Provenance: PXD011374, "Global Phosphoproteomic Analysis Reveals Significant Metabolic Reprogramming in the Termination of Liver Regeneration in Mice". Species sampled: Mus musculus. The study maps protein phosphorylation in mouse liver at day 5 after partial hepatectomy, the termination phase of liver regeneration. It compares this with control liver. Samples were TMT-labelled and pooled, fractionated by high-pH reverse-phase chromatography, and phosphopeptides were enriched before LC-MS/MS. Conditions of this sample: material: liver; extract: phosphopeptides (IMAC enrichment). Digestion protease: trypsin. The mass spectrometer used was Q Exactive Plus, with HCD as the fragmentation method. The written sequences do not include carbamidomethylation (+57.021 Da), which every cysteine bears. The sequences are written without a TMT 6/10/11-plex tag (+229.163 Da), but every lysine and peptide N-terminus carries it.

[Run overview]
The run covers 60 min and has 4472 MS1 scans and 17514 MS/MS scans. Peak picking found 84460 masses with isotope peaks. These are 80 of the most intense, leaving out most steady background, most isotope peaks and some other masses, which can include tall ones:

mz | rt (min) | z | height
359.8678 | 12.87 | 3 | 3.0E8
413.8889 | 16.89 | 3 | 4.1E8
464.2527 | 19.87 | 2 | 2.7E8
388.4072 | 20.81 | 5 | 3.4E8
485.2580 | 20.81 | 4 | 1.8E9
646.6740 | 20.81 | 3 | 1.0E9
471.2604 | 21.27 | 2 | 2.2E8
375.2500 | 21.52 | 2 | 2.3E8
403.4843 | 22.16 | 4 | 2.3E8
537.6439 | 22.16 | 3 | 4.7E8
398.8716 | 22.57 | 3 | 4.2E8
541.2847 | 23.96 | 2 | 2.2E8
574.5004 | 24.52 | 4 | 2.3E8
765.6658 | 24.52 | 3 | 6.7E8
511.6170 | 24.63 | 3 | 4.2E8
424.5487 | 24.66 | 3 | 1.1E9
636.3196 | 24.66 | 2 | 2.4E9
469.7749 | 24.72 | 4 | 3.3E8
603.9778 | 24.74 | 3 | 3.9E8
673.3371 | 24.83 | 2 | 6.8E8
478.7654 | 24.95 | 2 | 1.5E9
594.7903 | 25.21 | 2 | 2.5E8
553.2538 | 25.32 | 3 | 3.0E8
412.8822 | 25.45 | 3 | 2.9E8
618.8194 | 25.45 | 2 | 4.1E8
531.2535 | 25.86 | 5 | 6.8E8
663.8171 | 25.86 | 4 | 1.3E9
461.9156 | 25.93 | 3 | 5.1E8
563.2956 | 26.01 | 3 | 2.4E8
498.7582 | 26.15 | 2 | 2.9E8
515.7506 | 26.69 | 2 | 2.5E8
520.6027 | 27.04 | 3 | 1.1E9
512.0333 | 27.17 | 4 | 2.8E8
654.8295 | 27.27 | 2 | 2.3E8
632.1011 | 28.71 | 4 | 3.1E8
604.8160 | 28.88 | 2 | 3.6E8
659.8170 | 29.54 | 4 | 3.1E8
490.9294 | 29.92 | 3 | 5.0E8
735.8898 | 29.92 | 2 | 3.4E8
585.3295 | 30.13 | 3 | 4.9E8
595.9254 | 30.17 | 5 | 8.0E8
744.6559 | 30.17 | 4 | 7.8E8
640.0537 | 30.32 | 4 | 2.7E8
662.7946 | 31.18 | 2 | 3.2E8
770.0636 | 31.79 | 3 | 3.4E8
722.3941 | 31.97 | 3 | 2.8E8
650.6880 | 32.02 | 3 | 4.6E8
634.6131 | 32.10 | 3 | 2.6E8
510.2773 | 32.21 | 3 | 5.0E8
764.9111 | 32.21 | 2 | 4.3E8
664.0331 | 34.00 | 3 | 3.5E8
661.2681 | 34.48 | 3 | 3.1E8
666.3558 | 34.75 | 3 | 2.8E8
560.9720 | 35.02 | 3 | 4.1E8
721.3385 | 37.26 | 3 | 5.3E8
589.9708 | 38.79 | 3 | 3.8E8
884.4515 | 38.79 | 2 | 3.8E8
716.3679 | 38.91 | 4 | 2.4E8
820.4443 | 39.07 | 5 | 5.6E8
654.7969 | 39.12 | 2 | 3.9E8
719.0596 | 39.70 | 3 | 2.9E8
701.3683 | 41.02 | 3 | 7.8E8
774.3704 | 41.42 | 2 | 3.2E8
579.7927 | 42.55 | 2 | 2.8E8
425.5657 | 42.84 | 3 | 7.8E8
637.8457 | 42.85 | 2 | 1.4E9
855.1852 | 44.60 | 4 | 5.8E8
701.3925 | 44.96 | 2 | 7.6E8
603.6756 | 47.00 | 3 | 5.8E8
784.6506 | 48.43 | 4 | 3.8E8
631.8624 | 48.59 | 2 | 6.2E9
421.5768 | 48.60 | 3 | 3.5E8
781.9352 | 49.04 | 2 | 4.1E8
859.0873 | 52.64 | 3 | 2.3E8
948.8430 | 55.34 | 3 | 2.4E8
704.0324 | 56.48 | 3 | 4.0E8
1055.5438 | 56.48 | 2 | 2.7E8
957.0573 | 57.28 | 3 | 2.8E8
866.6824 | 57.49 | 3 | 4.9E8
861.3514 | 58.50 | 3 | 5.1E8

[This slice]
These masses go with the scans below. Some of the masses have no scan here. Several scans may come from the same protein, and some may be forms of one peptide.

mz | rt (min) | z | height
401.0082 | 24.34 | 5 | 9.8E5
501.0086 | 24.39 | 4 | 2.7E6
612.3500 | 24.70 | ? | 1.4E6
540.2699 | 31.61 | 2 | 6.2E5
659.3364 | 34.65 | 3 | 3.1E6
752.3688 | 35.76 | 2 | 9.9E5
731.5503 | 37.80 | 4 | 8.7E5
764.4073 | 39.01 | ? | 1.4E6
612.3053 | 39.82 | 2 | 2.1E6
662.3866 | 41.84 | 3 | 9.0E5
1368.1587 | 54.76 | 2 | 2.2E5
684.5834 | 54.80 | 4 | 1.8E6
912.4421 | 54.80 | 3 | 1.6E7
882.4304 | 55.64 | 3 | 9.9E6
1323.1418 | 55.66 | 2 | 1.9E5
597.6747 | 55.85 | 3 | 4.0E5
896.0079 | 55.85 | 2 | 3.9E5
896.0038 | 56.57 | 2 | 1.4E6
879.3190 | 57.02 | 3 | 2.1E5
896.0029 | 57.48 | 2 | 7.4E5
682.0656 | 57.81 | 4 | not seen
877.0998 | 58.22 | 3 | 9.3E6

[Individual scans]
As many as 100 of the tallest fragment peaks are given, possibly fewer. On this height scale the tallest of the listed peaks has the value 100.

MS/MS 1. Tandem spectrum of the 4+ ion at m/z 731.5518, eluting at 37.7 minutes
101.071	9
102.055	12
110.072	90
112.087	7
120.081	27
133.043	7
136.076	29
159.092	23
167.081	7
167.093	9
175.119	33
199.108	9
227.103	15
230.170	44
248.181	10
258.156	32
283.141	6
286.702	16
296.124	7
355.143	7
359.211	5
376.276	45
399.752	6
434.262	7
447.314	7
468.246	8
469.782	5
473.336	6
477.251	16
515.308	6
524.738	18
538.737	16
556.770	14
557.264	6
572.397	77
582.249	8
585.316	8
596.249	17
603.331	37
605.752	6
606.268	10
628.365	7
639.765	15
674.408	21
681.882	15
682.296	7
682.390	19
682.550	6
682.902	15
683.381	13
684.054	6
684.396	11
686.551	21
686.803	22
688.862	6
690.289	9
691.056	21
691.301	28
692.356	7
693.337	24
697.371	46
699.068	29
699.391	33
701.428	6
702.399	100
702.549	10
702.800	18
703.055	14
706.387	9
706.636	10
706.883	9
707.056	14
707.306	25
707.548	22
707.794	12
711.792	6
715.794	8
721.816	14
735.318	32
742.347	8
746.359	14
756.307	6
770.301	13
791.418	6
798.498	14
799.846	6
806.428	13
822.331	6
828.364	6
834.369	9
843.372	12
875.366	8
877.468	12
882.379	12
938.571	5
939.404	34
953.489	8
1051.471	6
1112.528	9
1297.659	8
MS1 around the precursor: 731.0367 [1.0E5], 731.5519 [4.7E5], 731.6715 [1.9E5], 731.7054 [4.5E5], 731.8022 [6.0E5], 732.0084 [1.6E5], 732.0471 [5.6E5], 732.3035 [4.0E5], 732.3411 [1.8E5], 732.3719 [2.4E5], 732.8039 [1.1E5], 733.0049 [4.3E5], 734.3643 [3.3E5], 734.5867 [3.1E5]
Peak identities:
imm(Q): 101.071
imm(E): 102.055
imm(H): 110.072
imm(R-NH3): 112.087
imm(F): 120.081
imm(C(cam)): 133.043
imm(W): 159.092
y1: 175.119
intact tag: 230.170
y4++: 258.156
PGQ internal: 283.141
b1: 359.211
y9-H3PO4++: 477.251
y4: 515.308
b7++: 538.737
b8++: 582.249
b3: 606.268
b9++: 639.765
y5: 682.296
b10++: 690.289
p-H3PO4++++: 707.056
p-H3PO4++++ 13C: 707.306
b4: 735.318
b11++: 770.301
y15-H3PO4++: 875.366
b5: 882.379
b6: 939.404
y9-H3PO4: 953.489
y9: 1051.471
Candidate sequences:
#1 ECSEFGHSDTCWM[Oxidation]PGQSS[Phospho]PSRR (0.60)
#2 ECSEFGHSDTCWM[Oxidation]PGQS[Phospho]SPSRR (0.35)

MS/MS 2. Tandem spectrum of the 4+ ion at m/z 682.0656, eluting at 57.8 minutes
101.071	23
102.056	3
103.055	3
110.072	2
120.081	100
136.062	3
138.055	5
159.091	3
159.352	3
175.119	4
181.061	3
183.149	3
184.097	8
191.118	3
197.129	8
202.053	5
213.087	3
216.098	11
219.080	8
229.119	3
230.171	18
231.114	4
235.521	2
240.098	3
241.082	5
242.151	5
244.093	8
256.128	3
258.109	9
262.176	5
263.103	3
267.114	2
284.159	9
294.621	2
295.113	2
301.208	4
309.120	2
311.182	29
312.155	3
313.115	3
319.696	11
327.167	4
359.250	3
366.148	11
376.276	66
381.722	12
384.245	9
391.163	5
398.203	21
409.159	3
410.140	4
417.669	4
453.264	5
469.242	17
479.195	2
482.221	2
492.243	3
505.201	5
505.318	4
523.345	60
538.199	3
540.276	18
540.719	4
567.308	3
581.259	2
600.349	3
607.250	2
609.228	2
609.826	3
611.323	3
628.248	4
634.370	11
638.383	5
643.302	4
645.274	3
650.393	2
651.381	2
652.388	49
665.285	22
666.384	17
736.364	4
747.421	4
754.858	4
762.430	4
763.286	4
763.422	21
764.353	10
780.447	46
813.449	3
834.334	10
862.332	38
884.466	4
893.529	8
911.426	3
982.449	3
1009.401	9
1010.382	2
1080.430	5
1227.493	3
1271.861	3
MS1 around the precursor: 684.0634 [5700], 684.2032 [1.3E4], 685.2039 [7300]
Peak identities:
imm(Q): 101.071
imm(E): 102.056
imm(F): 120.081
QS internal: 216.098
AM[Oxidation] internal: 219.080
intact tag: 230.171
QE-H2O internal: 240.098
QI internal: 242.151
DQ internal: 244.093
QE internal: 258.109
y2++: 262.176
FD internal: 263.103
M[Oxidation]F-CO internal: 267.114
M[Oxidation]F internal: 295.113
b1: 301.208
y1-NH3: 359.250
FAM[Oxidation] internal: 366.148
y1: 376.276
y4-H2O++: 381.722
b2-H3PO4: 384.245
FDQ internal: 391.163
M[Oxidation]FD internal: 410.140
b2: 482.221
y2: 523.345
M[Oxidation]FDQ internal: 538.199
y3: 652.388
b4-H3PO4: 665.285
y4-H2O: 762.430
y4-NH3: 763.422
b5-H3PO4: 764.353
y4: 780.447
a5: 834.334
b5: 862.332
y5: 893.529
b6-H3PO4: 911.426
b6: 1009.401
b7: 1080.430
Candidate sequences:
#1 AT[Phospho]S[Phospho]NVFAM[Oxidation]FDQSQIQEFK (0.99)

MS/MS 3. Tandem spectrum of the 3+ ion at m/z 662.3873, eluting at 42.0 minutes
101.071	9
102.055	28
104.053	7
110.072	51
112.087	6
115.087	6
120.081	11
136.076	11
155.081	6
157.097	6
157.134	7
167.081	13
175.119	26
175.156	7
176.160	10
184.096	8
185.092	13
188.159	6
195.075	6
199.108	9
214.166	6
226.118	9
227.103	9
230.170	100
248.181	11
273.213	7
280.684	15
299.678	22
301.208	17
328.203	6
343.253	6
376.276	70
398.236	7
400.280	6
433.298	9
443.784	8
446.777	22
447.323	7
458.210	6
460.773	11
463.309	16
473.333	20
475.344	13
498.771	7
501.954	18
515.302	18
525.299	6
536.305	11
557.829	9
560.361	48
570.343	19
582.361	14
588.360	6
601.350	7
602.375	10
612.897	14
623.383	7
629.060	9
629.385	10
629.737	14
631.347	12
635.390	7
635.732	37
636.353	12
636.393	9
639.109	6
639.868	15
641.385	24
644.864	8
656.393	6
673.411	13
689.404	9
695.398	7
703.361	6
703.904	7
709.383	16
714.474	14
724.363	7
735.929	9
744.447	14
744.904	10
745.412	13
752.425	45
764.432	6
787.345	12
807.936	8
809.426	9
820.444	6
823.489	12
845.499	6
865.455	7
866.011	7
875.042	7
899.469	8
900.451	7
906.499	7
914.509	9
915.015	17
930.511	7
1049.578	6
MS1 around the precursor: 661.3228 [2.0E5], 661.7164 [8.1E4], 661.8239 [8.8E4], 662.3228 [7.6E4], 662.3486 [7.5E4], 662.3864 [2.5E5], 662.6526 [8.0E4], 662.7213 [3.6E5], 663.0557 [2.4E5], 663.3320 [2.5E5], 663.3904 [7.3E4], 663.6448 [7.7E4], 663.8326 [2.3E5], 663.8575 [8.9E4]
Peak identities:
imm(Q): 101.071
imm(Y): 136.076
intact tag: 230.170
a1: 273.213
b1: 301.208
y1: 376.276
b2: 400.280
b3: 515.302
y4: 714.474
y8++: 735.929
Candidate sequences:
#1 AVDGY[Phospho]VKPQIK (0.90)

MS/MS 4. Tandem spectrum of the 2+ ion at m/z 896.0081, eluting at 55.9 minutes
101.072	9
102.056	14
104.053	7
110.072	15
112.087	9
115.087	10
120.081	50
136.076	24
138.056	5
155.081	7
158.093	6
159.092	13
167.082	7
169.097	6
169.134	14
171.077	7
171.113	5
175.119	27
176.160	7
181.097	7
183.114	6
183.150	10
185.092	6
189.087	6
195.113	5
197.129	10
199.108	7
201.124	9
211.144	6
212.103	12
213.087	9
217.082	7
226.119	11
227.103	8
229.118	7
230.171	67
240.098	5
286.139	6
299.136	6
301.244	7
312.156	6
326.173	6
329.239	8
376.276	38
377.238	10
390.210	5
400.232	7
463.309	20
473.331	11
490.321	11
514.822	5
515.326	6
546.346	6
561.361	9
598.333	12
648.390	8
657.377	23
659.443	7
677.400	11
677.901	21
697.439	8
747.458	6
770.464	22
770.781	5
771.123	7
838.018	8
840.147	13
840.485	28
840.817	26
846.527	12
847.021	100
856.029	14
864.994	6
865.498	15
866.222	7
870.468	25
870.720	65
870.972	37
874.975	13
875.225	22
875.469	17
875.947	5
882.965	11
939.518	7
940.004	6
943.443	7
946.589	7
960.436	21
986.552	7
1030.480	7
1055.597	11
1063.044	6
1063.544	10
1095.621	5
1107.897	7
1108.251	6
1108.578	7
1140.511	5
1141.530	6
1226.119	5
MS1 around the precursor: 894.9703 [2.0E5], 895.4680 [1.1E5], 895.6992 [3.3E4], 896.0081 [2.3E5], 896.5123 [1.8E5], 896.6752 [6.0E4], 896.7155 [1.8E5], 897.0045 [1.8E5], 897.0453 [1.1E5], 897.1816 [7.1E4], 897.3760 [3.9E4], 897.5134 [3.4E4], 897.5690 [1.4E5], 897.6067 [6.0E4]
Peak identities:
imm(F): 120.081
intact tag: 230.171
y1: 376.276
b1: 377.238
y2: 463.309
b2: 490.321
y3-H2O: 546.346
b3: 561.361
b4: 648.390
b5: 747.458
p-H3PO4++: 847.021
y7-H3PO4: 946.589
Candidate sequences:
#1 FLASVS[Phospho]TVLTSK (0.35)
#2 FLASVSTVLT[Phospho]SK (0.35)
#3 FLASVST[Phospho]VLTSK (0.15)
#4 FIASVST[Phospho]VLTSK (0.15)

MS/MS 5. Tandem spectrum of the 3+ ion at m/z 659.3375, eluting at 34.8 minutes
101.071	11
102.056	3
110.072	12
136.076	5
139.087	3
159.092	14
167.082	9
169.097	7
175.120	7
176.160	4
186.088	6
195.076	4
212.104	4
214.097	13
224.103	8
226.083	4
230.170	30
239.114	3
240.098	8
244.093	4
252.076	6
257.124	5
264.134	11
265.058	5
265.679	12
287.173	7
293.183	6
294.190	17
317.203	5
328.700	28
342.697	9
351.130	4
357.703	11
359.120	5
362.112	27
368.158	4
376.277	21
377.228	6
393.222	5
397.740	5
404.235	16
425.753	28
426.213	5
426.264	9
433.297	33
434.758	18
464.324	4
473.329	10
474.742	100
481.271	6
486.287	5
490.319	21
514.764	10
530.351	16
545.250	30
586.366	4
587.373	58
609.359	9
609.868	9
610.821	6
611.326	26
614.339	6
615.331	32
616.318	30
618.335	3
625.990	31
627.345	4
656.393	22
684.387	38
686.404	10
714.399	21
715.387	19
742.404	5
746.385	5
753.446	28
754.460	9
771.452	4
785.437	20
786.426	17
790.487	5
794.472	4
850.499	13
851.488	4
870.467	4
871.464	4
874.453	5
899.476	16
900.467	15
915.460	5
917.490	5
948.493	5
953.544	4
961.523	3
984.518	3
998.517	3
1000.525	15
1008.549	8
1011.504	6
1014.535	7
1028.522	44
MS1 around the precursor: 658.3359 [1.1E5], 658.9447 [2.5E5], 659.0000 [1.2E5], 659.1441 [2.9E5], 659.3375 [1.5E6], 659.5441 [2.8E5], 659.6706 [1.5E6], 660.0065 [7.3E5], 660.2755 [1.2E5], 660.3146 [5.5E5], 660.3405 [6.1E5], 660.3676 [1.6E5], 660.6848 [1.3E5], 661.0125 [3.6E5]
Peak identities: no assignments
Candidate sequences: no reliable match

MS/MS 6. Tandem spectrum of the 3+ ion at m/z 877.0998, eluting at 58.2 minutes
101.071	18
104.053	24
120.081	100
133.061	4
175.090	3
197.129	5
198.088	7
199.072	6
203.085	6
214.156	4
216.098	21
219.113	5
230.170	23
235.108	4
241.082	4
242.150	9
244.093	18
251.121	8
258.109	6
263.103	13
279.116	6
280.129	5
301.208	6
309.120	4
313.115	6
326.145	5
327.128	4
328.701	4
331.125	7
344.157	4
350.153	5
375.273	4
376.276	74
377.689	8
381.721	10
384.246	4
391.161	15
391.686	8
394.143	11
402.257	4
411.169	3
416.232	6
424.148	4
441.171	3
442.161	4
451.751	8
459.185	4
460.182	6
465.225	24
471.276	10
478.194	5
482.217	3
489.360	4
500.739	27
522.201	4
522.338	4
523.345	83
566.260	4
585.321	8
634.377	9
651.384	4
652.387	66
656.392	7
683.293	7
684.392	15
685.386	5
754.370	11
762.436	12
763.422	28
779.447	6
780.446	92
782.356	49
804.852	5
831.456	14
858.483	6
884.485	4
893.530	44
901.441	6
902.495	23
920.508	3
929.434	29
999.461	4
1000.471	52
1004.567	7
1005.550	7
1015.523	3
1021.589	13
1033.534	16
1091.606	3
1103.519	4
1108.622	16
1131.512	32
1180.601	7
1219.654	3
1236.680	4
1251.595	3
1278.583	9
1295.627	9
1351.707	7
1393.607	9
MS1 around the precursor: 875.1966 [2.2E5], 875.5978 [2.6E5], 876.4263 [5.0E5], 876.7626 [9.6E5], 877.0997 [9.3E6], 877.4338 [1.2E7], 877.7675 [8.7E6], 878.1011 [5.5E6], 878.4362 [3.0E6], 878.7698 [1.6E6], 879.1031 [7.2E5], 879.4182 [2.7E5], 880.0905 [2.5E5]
Against scan 2, this peptide measures about 95.96 Da lighter. The peaks in common include scan 2's b1, y1, y2, y3, y4 and y5.
Peak identities:
imm(Q): 101.071
imm(M): 104.053
imm(F): 120.081
AM-CO internal: 175.090
QS-H2O internal: 198.088
AM internal: 203.085
QI-CO internal: 214.156
QS internal: 216.098
FA internal: 219.113
intact tag: 230.170
FD-CO internal: 235.108
QI internal: 242.150
DQ internal: 244.093
MF-CO internal: 251.121
QE internal: 258.109
FD internal: 263.103
MF internal: 279.116
b1: 301.208
DQS-H2O internal: 313.115
QSQ-H2O internal: 326.145
DQS internal: 331.125
QSQ internal: 344.157
FAM internal: 350.153
y1: 376.276
y4-H2O++: 381.721
b2-H2O: 384.246
FDQ internal: 391.161
MFD internal: 394.143
b2: 402.257
DQSQ internal: 459.185
b3-H3PO4: 471.276
FDQS internal: 478.194
MFDQ internal: 522.201
y2: 523.345
b4-H3PO4: 585.321
y3-H2O: 634.377
y3: 652.387
b4: 683.293
b5-H3PO4: 684.392
y4-H2O: 762.436
y4-NH3: 763.422
y4: 780.446
b6-H3PO4: 831.456
y5: 893.530
a6: 901.441
b7-H3PO4: 902.495
b6: 929.434
b7: 1000.471
y6-NH3: 1004.567
y6: 1021.589
b8-H3PO4: 1033.534
a8: 1103.519
y7: 1108.622
b8: 1131.512
b9-H3PO4: 1180.601
y8-NH3: 1219.654
y8: 1236.680
b9: 1278.583
b10-H3PO4: 1295.627
y9: 1351.707
b10: 1393.607
Candidate sequences:
#1 ATS[Phospho]NVFAMFDQSQIQEFK (0.95)

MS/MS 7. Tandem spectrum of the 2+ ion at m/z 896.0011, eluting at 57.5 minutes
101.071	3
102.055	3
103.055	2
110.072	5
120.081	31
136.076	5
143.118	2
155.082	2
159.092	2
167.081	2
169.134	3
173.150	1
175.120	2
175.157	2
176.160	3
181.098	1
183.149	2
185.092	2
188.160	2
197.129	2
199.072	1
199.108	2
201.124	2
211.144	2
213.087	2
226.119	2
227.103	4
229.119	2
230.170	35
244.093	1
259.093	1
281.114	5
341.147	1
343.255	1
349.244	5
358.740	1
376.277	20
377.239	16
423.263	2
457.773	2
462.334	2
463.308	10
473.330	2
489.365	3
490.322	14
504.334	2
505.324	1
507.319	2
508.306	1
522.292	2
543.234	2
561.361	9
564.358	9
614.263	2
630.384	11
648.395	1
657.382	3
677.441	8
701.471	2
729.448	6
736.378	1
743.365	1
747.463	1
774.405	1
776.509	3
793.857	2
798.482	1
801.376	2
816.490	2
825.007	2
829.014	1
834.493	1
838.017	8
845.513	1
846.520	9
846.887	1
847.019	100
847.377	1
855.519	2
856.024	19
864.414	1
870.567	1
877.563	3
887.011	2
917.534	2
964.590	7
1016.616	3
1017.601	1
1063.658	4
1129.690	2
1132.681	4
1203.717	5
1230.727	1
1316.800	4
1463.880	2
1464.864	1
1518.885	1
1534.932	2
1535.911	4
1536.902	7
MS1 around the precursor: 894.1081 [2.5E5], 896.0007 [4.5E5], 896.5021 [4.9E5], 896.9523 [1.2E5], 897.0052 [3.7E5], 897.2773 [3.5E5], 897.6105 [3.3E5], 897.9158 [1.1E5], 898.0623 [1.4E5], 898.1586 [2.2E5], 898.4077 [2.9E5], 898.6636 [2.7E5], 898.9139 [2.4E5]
Peak identities:
imm(F): 120.081
TV internal: 201.124
intact tag: 230.170
a1: 349.244
y1: 376.277
b1: 377.239
y2: 463.308
b2: 490.322
b3: 561.361
y3: 564.358
b4-H3PO4: 630.384
y4: 677.441
b5-H3PO4: 729.448
y5: 776.509
b6-H3PO4: 816.490
p-H3PO4++: 847.019
y6: 877.563
p-H2O++: 887.011
b7-H3PO4: 917.534
y7: 964.590
y8: 1063.658
b9-H3PO4: 1129.690
y9-H3PO4: 1132.681
y10-H3PO4: 1203.717
b10-H3PO4: 1230.727
y11-H3PO4: 1316.800
Candidate sequences:
#1 FLAS[Phospho]VSTVLTSK (0.45)
#2 FIAS[Phospho]VSTVLTSK (0.45)
#3 none of these (0.10)

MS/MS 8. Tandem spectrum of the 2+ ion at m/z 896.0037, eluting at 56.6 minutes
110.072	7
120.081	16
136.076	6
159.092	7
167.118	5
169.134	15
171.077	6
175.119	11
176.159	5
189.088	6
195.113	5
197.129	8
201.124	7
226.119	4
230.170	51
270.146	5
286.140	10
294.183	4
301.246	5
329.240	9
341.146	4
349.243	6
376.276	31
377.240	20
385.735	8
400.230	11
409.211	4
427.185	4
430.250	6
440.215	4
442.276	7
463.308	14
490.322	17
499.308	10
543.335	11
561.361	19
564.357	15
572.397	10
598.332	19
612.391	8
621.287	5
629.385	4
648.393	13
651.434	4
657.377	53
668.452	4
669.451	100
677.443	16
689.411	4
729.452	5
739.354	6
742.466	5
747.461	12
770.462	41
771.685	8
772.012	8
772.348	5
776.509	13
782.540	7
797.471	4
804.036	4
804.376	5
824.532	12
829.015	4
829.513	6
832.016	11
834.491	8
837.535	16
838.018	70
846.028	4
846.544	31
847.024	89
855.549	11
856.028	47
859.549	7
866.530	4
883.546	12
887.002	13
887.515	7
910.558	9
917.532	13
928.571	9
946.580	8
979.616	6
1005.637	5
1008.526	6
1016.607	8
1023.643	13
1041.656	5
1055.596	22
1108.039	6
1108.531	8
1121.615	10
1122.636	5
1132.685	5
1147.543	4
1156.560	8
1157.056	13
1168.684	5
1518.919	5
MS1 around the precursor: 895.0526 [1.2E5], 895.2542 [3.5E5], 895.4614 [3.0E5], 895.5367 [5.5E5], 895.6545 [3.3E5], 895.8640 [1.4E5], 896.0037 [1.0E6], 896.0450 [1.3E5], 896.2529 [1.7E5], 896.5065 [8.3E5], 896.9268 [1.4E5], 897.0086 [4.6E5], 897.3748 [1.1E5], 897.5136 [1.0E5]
Peak identities:
imm(F): 120.081
intact tag: 230.170
a1: 349.243
y1: 376.276
b1: 377.240
y2: 463.308
b2: 490.322
b3: 561.361
y3: 564.357
b4: 648.393
y4: 677.443
b5-H2O: 729.452
b5: 747.461
y5: 776.509
b6: 834.491
p-H3PO4++: 847.024
y6-H3PO4: 859.549
p-H2O++: 887.002
b7-H3PO4: 917.532
y7-H3PO4: 946.580
b8-H3PO4: 1016.607
y9-H3PO4: 1132.685
Candidate sequences:
#1 FLASVST[Phospho]VLTSK (0.50)
#2 FIASVST[Phospho]VLTSK (0.50)

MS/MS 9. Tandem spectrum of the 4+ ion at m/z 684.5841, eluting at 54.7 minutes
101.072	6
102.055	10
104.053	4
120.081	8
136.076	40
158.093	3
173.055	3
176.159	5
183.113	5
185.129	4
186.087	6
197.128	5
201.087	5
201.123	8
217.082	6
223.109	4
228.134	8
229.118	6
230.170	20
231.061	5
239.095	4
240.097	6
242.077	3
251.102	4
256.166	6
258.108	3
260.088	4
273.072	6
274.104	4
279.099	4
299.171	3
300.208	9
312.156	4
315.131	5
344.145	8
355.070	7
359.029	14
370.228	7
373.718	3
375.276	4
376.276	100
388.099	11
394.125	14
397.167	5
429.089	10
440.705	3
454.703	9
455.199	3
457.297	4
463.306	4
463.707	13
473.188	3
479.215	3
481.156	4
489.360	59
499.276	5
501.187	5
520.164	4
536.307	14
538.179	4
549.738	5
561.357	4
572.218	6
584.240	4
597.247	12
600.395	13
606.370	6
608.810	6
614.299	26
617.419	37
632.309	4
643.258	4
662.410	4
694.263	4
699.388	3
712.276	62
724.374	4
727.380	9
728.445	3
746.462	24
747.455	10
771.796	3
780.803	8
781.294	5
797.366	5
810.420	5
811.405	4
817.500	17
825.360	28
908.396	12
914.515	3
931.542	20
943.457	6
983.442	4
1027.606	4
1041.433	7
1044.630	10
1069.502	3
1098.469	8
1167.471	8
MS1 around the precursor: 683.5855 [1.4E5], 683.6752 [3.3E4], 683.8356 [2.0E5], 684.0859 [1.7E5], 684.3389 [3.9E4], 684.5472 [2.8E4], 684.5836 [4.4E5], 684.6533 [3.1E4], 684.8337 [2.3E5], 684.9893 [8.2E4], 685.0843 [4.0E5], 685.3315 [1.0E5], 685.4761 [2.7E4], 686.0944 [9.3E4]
Peak identities:
imm(Q): 101.072
imm(E): 102.055
imm(Y): 136.076
NA-CO internal: 158.093
DG internal: 173.055
NA internal: 186.087
AE internal: 201.087
DL-CO internal: 201.123
TD internal: 217.082
SY-CO internal: 223.109
LN internal: 228.134
DL internal: 229.118
intact tag: 230.170
DD internal: 231.061
EQ-H2O internal: 240.097
DGS-H2O internal: 242.077
SY internal: 251.102
EQ internal: 258.108
DGS internal: 260.088
TDG internal: 274.104
YD internal: 279.099
LNA internal: 299.171
NAE internal: 315.131
DDI internal: 344.145
b2-H3PO4: 370.228
y1: 376.276
YDD internal: 394.125
b1: 397.167
SYDD internal: 481.156
y2: 489.360
b3-H3PO4: 499.276
b3: 597.247
y3-NH3: 600.395
b4-H3PO4: 614.299
y3: 617.419
b4-H2O: 694.263
b4: 712.276
b5-H3PO4: 727.380
y4-H2O: 728.445
y4: 746.462
a5: 797.366
y5: 817.500
b5: 825.360
b6-H2O: 908.396
y6-NH3: 914.515
y6: 931.542
b7-H3PO4: 943.457
y7-NH3: 1027.606
b7: 1041.433
y7: 1044.630
b9-H2O: 1167.471
Candidate sequences:
#1 S[Phospho]AEDLTDGSYDDILNAEQLK (0.99)

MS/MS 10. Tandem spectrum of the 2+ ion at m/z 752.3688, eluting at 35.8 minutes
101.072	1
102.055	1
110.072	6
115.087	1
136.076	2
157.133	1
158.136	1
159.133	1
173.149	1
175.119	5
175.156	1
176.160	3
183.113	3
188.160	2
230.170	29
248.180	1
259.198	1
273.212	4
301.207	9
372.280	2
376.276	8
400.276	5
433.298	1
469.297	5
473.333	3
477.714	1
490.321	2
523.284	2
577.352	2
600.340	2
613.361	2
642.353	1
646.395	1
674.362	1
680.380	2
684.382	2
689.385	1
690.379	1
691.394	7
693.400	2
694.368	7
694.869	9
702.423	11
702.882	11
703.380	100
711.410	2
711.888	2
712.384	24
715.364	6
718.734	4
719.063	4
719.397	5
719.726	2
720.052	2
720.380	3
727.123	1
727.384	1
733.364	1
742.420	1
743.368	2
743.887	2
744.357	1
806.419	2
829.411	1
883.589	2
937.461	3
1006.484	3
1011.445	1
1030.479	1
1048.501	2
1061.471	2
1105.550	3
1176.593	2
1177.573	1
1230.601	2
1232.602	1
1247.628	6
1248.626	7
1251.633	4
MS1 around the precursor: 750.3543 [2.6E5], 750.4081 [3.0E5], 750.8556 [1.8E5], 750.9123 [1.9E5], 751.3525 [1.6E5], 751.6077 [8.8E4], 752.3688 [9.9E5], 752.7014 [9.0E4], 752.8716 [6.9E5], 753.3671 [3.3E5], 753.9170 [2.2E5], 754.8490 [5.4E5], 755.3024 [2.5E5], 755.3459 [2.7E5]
Peak identities:
intact tag: 230.170
a1: 273.212
b1: 301.207
a2: 372.280
y1: 376.276
b2: 400.276
b3-H3PO4: 469.297
y2: 490.321
y3: 577.352
b4-H3PO4: 600.340
y4-NH3: 674.362
y4: 691.394
p-H3PO4++: 703.380
b5-H3PO4: 715.364
p-H2O++: 743.368
y5: 806.419
b6-H3PO4: 829.411
y6: 937.461
y7-H3PO4: 1006.484
b8-H3PO4: 1030.479
y8-H3PO4: 1105.550
Candidate sequences:
#1 AVS[Phospho]MDNSNK (0.99)

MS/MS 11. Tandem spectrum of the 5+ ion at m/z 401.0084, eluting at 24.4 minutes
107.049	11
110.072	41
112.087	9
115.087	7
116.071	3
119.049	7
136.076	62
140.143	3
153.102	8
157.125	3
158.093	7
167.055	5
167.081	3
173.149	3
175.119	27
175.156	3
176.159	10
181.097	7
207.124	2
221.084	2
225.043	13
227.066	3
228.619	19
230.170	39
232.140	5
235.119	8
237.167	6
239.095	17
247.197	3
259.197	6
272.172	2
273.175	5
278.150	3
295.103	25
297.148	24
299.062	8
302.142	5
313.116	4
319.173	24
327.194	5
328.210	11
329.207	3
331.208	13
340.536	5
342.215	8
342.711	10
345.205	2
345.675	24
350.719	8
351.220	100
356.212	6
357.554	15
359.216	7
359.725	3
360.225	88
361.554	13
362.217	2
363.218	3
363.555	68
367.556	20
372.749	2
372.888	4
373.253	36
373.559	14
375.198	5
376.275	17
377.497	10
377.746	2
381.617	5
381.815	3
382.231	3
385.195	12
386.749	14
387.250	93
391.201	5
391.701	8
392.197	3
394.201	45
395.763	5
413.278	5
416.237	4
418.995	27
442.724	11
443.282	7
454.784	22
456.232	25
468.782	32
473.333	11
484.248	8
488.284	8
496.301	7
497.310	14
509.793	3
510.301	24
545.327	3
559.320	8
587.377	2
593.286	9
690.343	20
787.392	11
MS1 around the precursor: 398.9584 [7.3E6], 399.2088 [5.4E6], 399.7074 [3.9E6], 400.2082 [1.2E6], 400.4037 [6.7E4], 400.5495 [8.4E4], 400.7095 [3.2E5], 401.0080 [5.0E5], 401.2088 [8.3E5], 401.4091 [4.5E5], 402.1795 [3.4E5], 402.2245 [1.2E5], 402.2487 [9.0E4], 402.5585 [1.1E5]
Peak identities:
imm(H): 110.072
imm(R-NH3): 112.087
imm(Y): 136.076
y1-NH3: 158.093
y1: 175.119
y4++: 228.619
intact tag: 230.170
y2: 232.140
y5++: 297.148
y3-NH3: 302.142
y3: 319.173
y6++: 345.675
b1: 359.216
y7-H2O++: 385.195
b3++: 387.250
y7++: 394.201
b2: 416.237
y8++: 442.724
y4: 456.232
b4++: 468.782
y9-H3PO4++: 484.248
b5-H3PO4++: 510.301
y5: 593.286
y6: 690.343
y7: 787.392
Candidate sequences:
#1 EGKYT[Phospho]PPPHHSGR (0.98)

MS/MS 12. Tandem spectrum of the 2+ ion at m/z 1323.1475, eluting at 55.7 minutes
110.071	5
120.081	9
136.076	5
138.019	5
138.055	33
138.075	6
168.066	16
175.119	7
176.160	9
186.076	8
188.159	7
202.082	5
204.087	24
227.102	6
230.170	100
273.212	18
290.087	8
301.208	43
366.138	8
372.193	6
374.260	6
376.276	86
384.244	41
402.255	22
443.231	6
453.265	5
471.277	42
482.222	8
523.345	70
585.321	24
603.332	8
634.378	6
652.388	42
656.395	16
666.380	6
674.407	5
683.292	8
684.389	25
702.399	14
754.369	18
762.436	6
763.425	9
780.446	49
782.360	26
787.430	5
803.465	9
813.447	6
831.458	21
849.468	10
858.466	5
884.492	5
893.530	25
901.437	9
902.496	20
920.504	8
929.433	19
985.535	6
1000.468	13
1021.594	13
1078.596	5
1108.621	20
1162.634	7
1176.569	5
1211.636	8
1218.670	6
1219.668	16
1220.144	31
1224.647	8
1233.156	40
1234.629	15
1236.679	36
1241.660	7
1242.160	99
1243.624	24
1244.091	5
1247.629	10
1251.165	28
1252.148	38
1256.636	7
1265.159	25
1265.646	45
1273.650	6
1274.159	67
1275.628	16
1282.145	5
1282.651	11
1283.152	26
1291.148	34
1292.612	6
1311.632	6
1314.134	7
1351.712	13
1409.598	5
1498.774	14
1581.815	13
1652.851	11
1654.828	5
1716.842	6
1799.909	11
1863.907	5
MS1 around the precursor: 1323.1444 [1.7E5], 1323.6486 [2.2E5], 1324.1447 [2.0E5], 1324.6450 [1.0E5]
Compared with scan 2, this peptide measures about 79.95 Da lighter. Shared peaks include that scan's b1, y1, y2, y3, y4 and y5. Moved by the same mass: scan 2's b5 to 782.360, b6 to 929.433, b7 to 1000.468.
Peak identities:
imm(F): 120.081
intact tag: 230.170
a1: 273.212
b1: 301.208
a2: 374.260
y1: 376.276
b2-H2O: 384.244
b2: 402.255
b3-H3PO4: 471.277
y2: 523.345
b4-H3PO4: 585.321
y3-H2O: 634.378
y3: 652.388
b4: 683.292
b5-H3PO4: 684.389
a5: 754.369
y4-H2O: 762.436
y4-NH3: 763.425
y4: 780.446
b5: 782.360
b6-H3PO4: 831.458
y5: 893.530
a6: 901.437
b7-H3PO4: 902.496
b6: 929.433
b7: 1000.468
y6: 1021.594
y7: 1108.621
y8-H2O: 1218.670
y8: 1236.679
p-H3PO4++: 1274.159
p-CH4SO++: 1291.148
b10-H3PO4: 1311.632
p-H2O++: 1314.134
y9: 1351.712
b10: 1409.598
y10: 1498.774
y11-CH4SO: 1581.815
y12-CH4SO: 1652.851
y12: 1716.842
y13-CH4SO: 1799.909
y13: 1863.907
Candidate sequences:
#1 ATS[Phospho]NVFAM[Oxidation]FDQSQIQEFK (0.65)
#2 AT[Phospho]SNVFAM[Oxidation]FDQSQIQEFK (0.30)

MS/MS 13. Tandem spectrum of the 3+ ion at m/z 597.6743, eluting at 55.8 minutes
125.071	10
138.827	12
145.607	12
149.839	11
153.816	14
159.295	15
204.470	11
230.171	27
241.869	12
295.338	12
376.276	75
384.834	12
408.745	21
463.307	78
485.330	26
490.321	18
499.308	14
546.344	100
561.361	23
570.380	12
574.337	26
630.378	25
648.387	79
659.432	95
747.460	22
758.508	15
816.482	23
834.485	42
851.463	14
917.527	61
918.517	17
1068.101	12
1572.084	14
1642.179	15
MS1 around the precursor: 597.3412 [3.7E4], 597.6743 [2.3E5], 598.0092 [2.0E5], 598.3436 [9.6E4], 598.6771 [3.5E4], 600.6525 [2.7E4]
Peak identities:
intact tag: 230.171
y1: 376.276
y2: 463.307
b2: 490.321
y3-H3PO4: 546.344
b3: 561.361
b4-H2O: 630.378
b4: 648.387
y4-H3PO4: 659.432
b5: 747.460
b6-H2O: 816.482
b6: 834.485
b7-H2O: 917.527
Candidate sequences:
#1 FLASVSTVLT[Phospho]SK (0.95)

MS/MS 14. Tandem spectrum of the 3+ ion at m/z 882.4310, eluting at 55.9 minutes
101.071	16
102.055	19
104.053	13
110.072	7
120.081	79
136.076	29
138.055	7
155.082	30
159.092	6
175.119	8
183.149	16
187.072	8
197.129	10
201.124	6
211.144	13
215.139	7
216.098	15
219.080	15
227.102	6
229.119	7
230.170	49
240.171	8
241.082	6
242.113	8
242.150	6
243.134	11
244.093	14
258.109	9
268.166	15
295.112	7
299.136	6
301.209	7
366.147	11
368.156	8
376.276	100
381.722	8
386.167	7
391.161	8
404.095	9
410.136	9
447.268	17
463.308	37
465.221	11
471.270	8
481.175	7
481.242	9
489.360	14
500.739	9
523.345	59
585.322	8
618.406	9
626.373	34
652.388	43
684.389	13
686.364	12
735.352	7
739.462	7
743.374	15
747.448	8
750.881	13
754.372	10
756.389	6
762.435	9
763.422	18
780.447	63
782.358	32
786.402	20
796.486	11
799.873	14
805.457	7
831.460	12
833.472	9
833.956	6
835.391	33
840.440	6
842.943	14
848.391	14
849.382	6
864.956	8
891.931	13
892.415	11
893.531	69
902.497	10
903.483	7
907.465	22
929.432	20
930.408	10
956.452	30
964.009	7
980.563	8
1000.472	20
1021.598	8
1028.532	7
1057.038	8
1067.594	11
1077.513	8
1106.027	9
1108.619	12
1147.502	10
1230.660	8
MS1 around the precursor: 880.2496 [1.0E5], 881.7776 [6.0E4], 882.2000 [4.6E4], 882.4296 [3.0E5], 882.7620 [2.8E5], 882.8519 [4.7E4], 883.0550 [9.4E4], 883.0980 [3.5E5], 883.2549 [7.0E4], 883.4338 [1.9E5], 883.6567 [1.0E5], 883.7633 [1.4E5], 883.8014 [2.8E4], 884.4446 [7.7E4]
Relative to scan 2, this peptide measures about 79.96 Da lighter. Shared peaks include scan 2's b1, y1, y2, y3, y4 and y5. Shifted by that mass: that scan's b5 to 782.358, b6 to 929.432, b7 to 1000.472.
Peak identities:
imm(Q): 101.071
imm(E): 102.055
imm(M): 104.053
imm(F): 120.081
QS internal: 216.098
AM[Oxidation] internal: 219.080
intact tag: 230.170
QI internal: 242.150
DQ internal: 244.093
QE internal: 258.109
M[Oxidation]F internal: 295.112
b1: 301.209
FAM[Oxidation] internal: 366.147
y1: 376.276
y4-H2O++: 381.722
FDQ internal: 391.161
M[Oxidation]FD internal: 410.136
y5++: 447.268
AM[Oxidation]FD internal: 481.175
y2: 523.345
b4-H3PO4: 585.322
y3: 652.388
b5-H3PO4: 684.389
a5: 754.372
y4-H2O: 762.435
y4-NH3: 763.422
y4: 780.447
b5: 782.358
b6-H3PO4: 831.460
y5: 893.531
b7-H3PO4: 902.497
b6: 929.432
b7: 1000.472
y6: 1021.598
y7: 1108.619
b8: 1147.502
Candidate sequences:
#1 ATS[Phospho]NVFAM[Oxidation]FDQSQIQEFK (0.80)
#2 AT[Phospho]SNVFAM[Oxidation]FDQSQIQEFK (0.20)

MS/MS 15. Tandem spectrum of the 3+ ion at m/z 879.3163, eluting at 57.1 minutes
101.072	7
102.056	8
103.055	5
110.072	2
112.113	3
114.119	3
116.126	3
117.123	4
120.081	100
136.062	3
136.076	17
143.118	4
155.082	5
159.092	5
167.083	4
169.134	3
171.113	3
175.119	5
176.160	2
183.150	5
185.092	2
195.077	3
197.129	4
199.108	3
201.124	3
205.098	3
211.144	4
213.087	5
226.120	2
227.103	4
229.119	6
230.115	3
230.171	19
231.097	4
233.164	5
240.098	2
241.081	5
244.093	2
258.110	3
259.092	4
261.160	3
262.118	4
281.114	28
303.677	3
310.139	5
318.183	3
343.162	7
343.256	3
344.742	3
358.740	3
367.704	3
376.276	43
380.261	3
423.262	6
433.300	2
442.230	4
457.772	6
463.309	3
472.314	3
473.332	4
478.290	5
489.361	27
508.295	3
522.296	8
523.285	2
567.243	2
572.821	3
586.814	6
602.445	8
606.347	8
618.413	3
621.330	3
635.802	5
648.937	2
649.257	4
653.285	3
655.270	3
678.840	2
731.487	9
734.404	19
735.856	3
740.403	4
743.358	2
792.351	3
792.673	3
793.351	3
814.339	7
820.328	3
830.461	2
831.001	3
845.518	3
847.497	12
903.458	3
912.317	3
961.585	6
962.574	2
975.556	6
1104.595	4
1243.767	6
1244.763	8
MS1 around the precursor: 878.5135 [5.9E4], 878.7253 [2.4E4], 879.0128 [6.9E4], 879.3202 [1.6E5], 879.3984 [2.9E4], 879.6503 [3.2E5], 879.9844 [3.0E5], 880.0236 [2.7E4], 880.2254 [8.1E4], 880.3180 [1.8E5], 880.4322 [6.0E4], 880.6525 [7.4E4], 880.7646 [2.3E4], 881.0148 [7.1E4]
Peak identities: no assignments
Candidate sequences: no confident match

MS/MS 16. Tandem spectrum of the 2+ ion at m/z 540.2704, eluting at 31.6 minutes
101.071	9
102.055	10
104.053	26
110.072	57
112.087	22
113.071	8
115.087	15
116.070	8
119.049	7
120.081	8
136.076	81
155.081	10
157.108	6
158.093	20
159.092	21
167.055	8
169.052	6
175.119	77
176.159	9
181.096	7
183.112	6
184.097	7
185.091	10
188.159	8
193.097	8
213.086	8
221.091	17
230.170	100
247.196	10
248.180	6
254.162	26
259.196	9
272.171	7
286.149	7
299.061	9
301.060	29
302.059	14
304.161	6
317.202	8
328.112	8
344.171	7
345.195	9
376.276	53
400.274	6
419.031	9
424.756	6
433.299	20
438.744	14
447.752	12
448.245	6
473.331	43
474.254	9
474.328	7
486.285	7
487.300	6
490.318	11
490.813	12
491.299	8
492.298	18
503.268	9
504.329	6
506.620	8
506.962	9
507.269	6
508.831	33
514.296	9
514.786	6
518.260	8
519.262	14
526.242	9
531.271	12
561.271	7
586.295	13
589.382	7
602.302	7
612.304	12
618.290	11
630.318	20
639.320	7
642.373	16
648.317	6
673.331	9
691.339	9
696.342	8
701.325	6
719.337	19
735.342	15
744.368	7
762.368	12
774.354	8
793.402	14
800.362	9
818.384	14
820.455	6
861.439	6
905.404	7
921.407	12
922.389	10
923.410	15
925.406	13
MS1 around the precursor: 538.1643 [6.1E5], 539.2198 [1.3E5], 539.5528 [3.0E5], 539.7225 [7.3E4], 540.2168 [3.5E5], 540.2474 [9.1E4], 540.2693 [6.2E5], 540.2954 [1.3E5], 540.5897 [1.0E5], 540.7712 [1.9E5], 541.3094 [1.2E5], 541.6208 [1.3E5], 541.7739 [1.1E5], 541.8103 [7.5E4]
Peak identities:
imm(E): 102.055
imm(R-NH3): 112.087
y1-H2O: 157.108
y1-NH3: 158.093
imm(W): 159.092
y1: 175.119
intact tag: 230.170
a1: 317.202
y2-NH3: 344.171
b1: 345.195
y4: 519.262
p-H2O++: 531.271
b3: 561.271
b4: 618.290
y5: 648.317
a5: 691.339
b5-H2O: 701.325
b5: 719.337
y6: 735.342
b6: 905.404
Candidate sequences:
#1 DSEGTWR (0.99)

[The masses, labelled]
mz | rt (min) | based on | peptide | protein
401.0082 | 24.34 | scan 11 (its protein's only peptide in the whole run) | EGKYT[Phospho]PPPHHSGR | Ndufs5 (rests on one peptide)
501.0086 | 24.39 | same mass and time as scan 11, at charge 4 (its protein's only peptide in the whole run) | EGKYT[Phospho]PPPHHSGR | Ndufs5 (rests on one peptide)
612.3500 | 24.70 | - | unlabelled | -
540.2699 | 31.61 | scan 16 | DSEGTWR | Eif3a
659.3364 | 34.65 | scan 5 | unlabelled | -
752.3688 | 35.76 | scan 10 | AVS[Phospho]MDNSNK | Foxo3
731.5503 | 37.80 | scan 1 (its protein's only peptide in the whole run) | ECSEFGHSDTCWM[Oxidation]PGQSS[Phospho]PSRR (site uncertain) | Pcdh1 (rests on one peptide)
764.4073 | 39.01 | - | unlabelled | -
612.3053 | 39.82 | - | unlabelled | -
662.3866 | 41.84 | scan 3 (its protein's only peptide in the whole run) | AVDGY[Phospho]VKPQIK | Stat5a (rests on one peptide)
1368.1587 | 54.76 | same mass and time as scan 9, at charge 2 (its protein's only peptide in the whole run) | S[Phospho]AEDLTDGSYDDILNAEQLK | Armc10 (rests on one peptide)
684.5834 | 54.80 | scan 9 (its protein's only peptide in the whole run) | S[Phospho]AEDLTDGSYDDILNAEQLK | Armc10 (rests on one peptide)
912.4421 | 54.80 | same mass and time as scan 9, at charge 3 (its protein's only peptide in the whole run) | S[Phospho]AEDLTDGSYDDILNAEQLK | Armc10 (rests on one peptide)
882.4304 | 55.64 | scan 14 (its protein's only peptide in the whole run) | ATS[Phospho]NVFAM[Oxidation]FDQSQIQEFK (site uncertain) | Myl12b (or a close relative) (rests on one peptide)
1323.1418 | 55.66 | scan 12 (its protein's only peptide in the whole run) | ATS[Phospho]NVFAM[Oxidation]FDQSQIQEFK (site uncertain) | Myl12b (or a close relative) (rests on one peptide)
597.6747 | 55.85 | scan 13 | FLASVSTVLT[Phospho]SK | Hba (or a close relative)
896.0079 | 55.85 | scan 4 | FLASVS[Phospho]TVLTSK (site uncertain) | Hba (or a close relative)
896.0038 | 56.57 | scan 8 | FLASVST[Phospho]VLTSK (I or L uncertain) | Hba (or a close relative)
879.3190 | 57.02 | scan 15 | unlabelled | -
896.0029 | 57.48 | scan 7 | FLAS[Phospho]VSTVLTSK (I or L uncertain) | Hba (or a close relative)
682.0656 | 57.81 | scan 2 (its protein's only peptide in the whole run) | AT[Phospho]S[Phospho]NVFAM[Oxidation]FDQSQIQEFK | Myl12b (or a close relative) (rests on one peptide)
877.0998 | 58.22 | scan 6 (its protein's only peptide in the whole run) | ATS[Phospho]NVFAMFDQSQIQEFK | Myl12b (or a close relative) (rests on one peptide)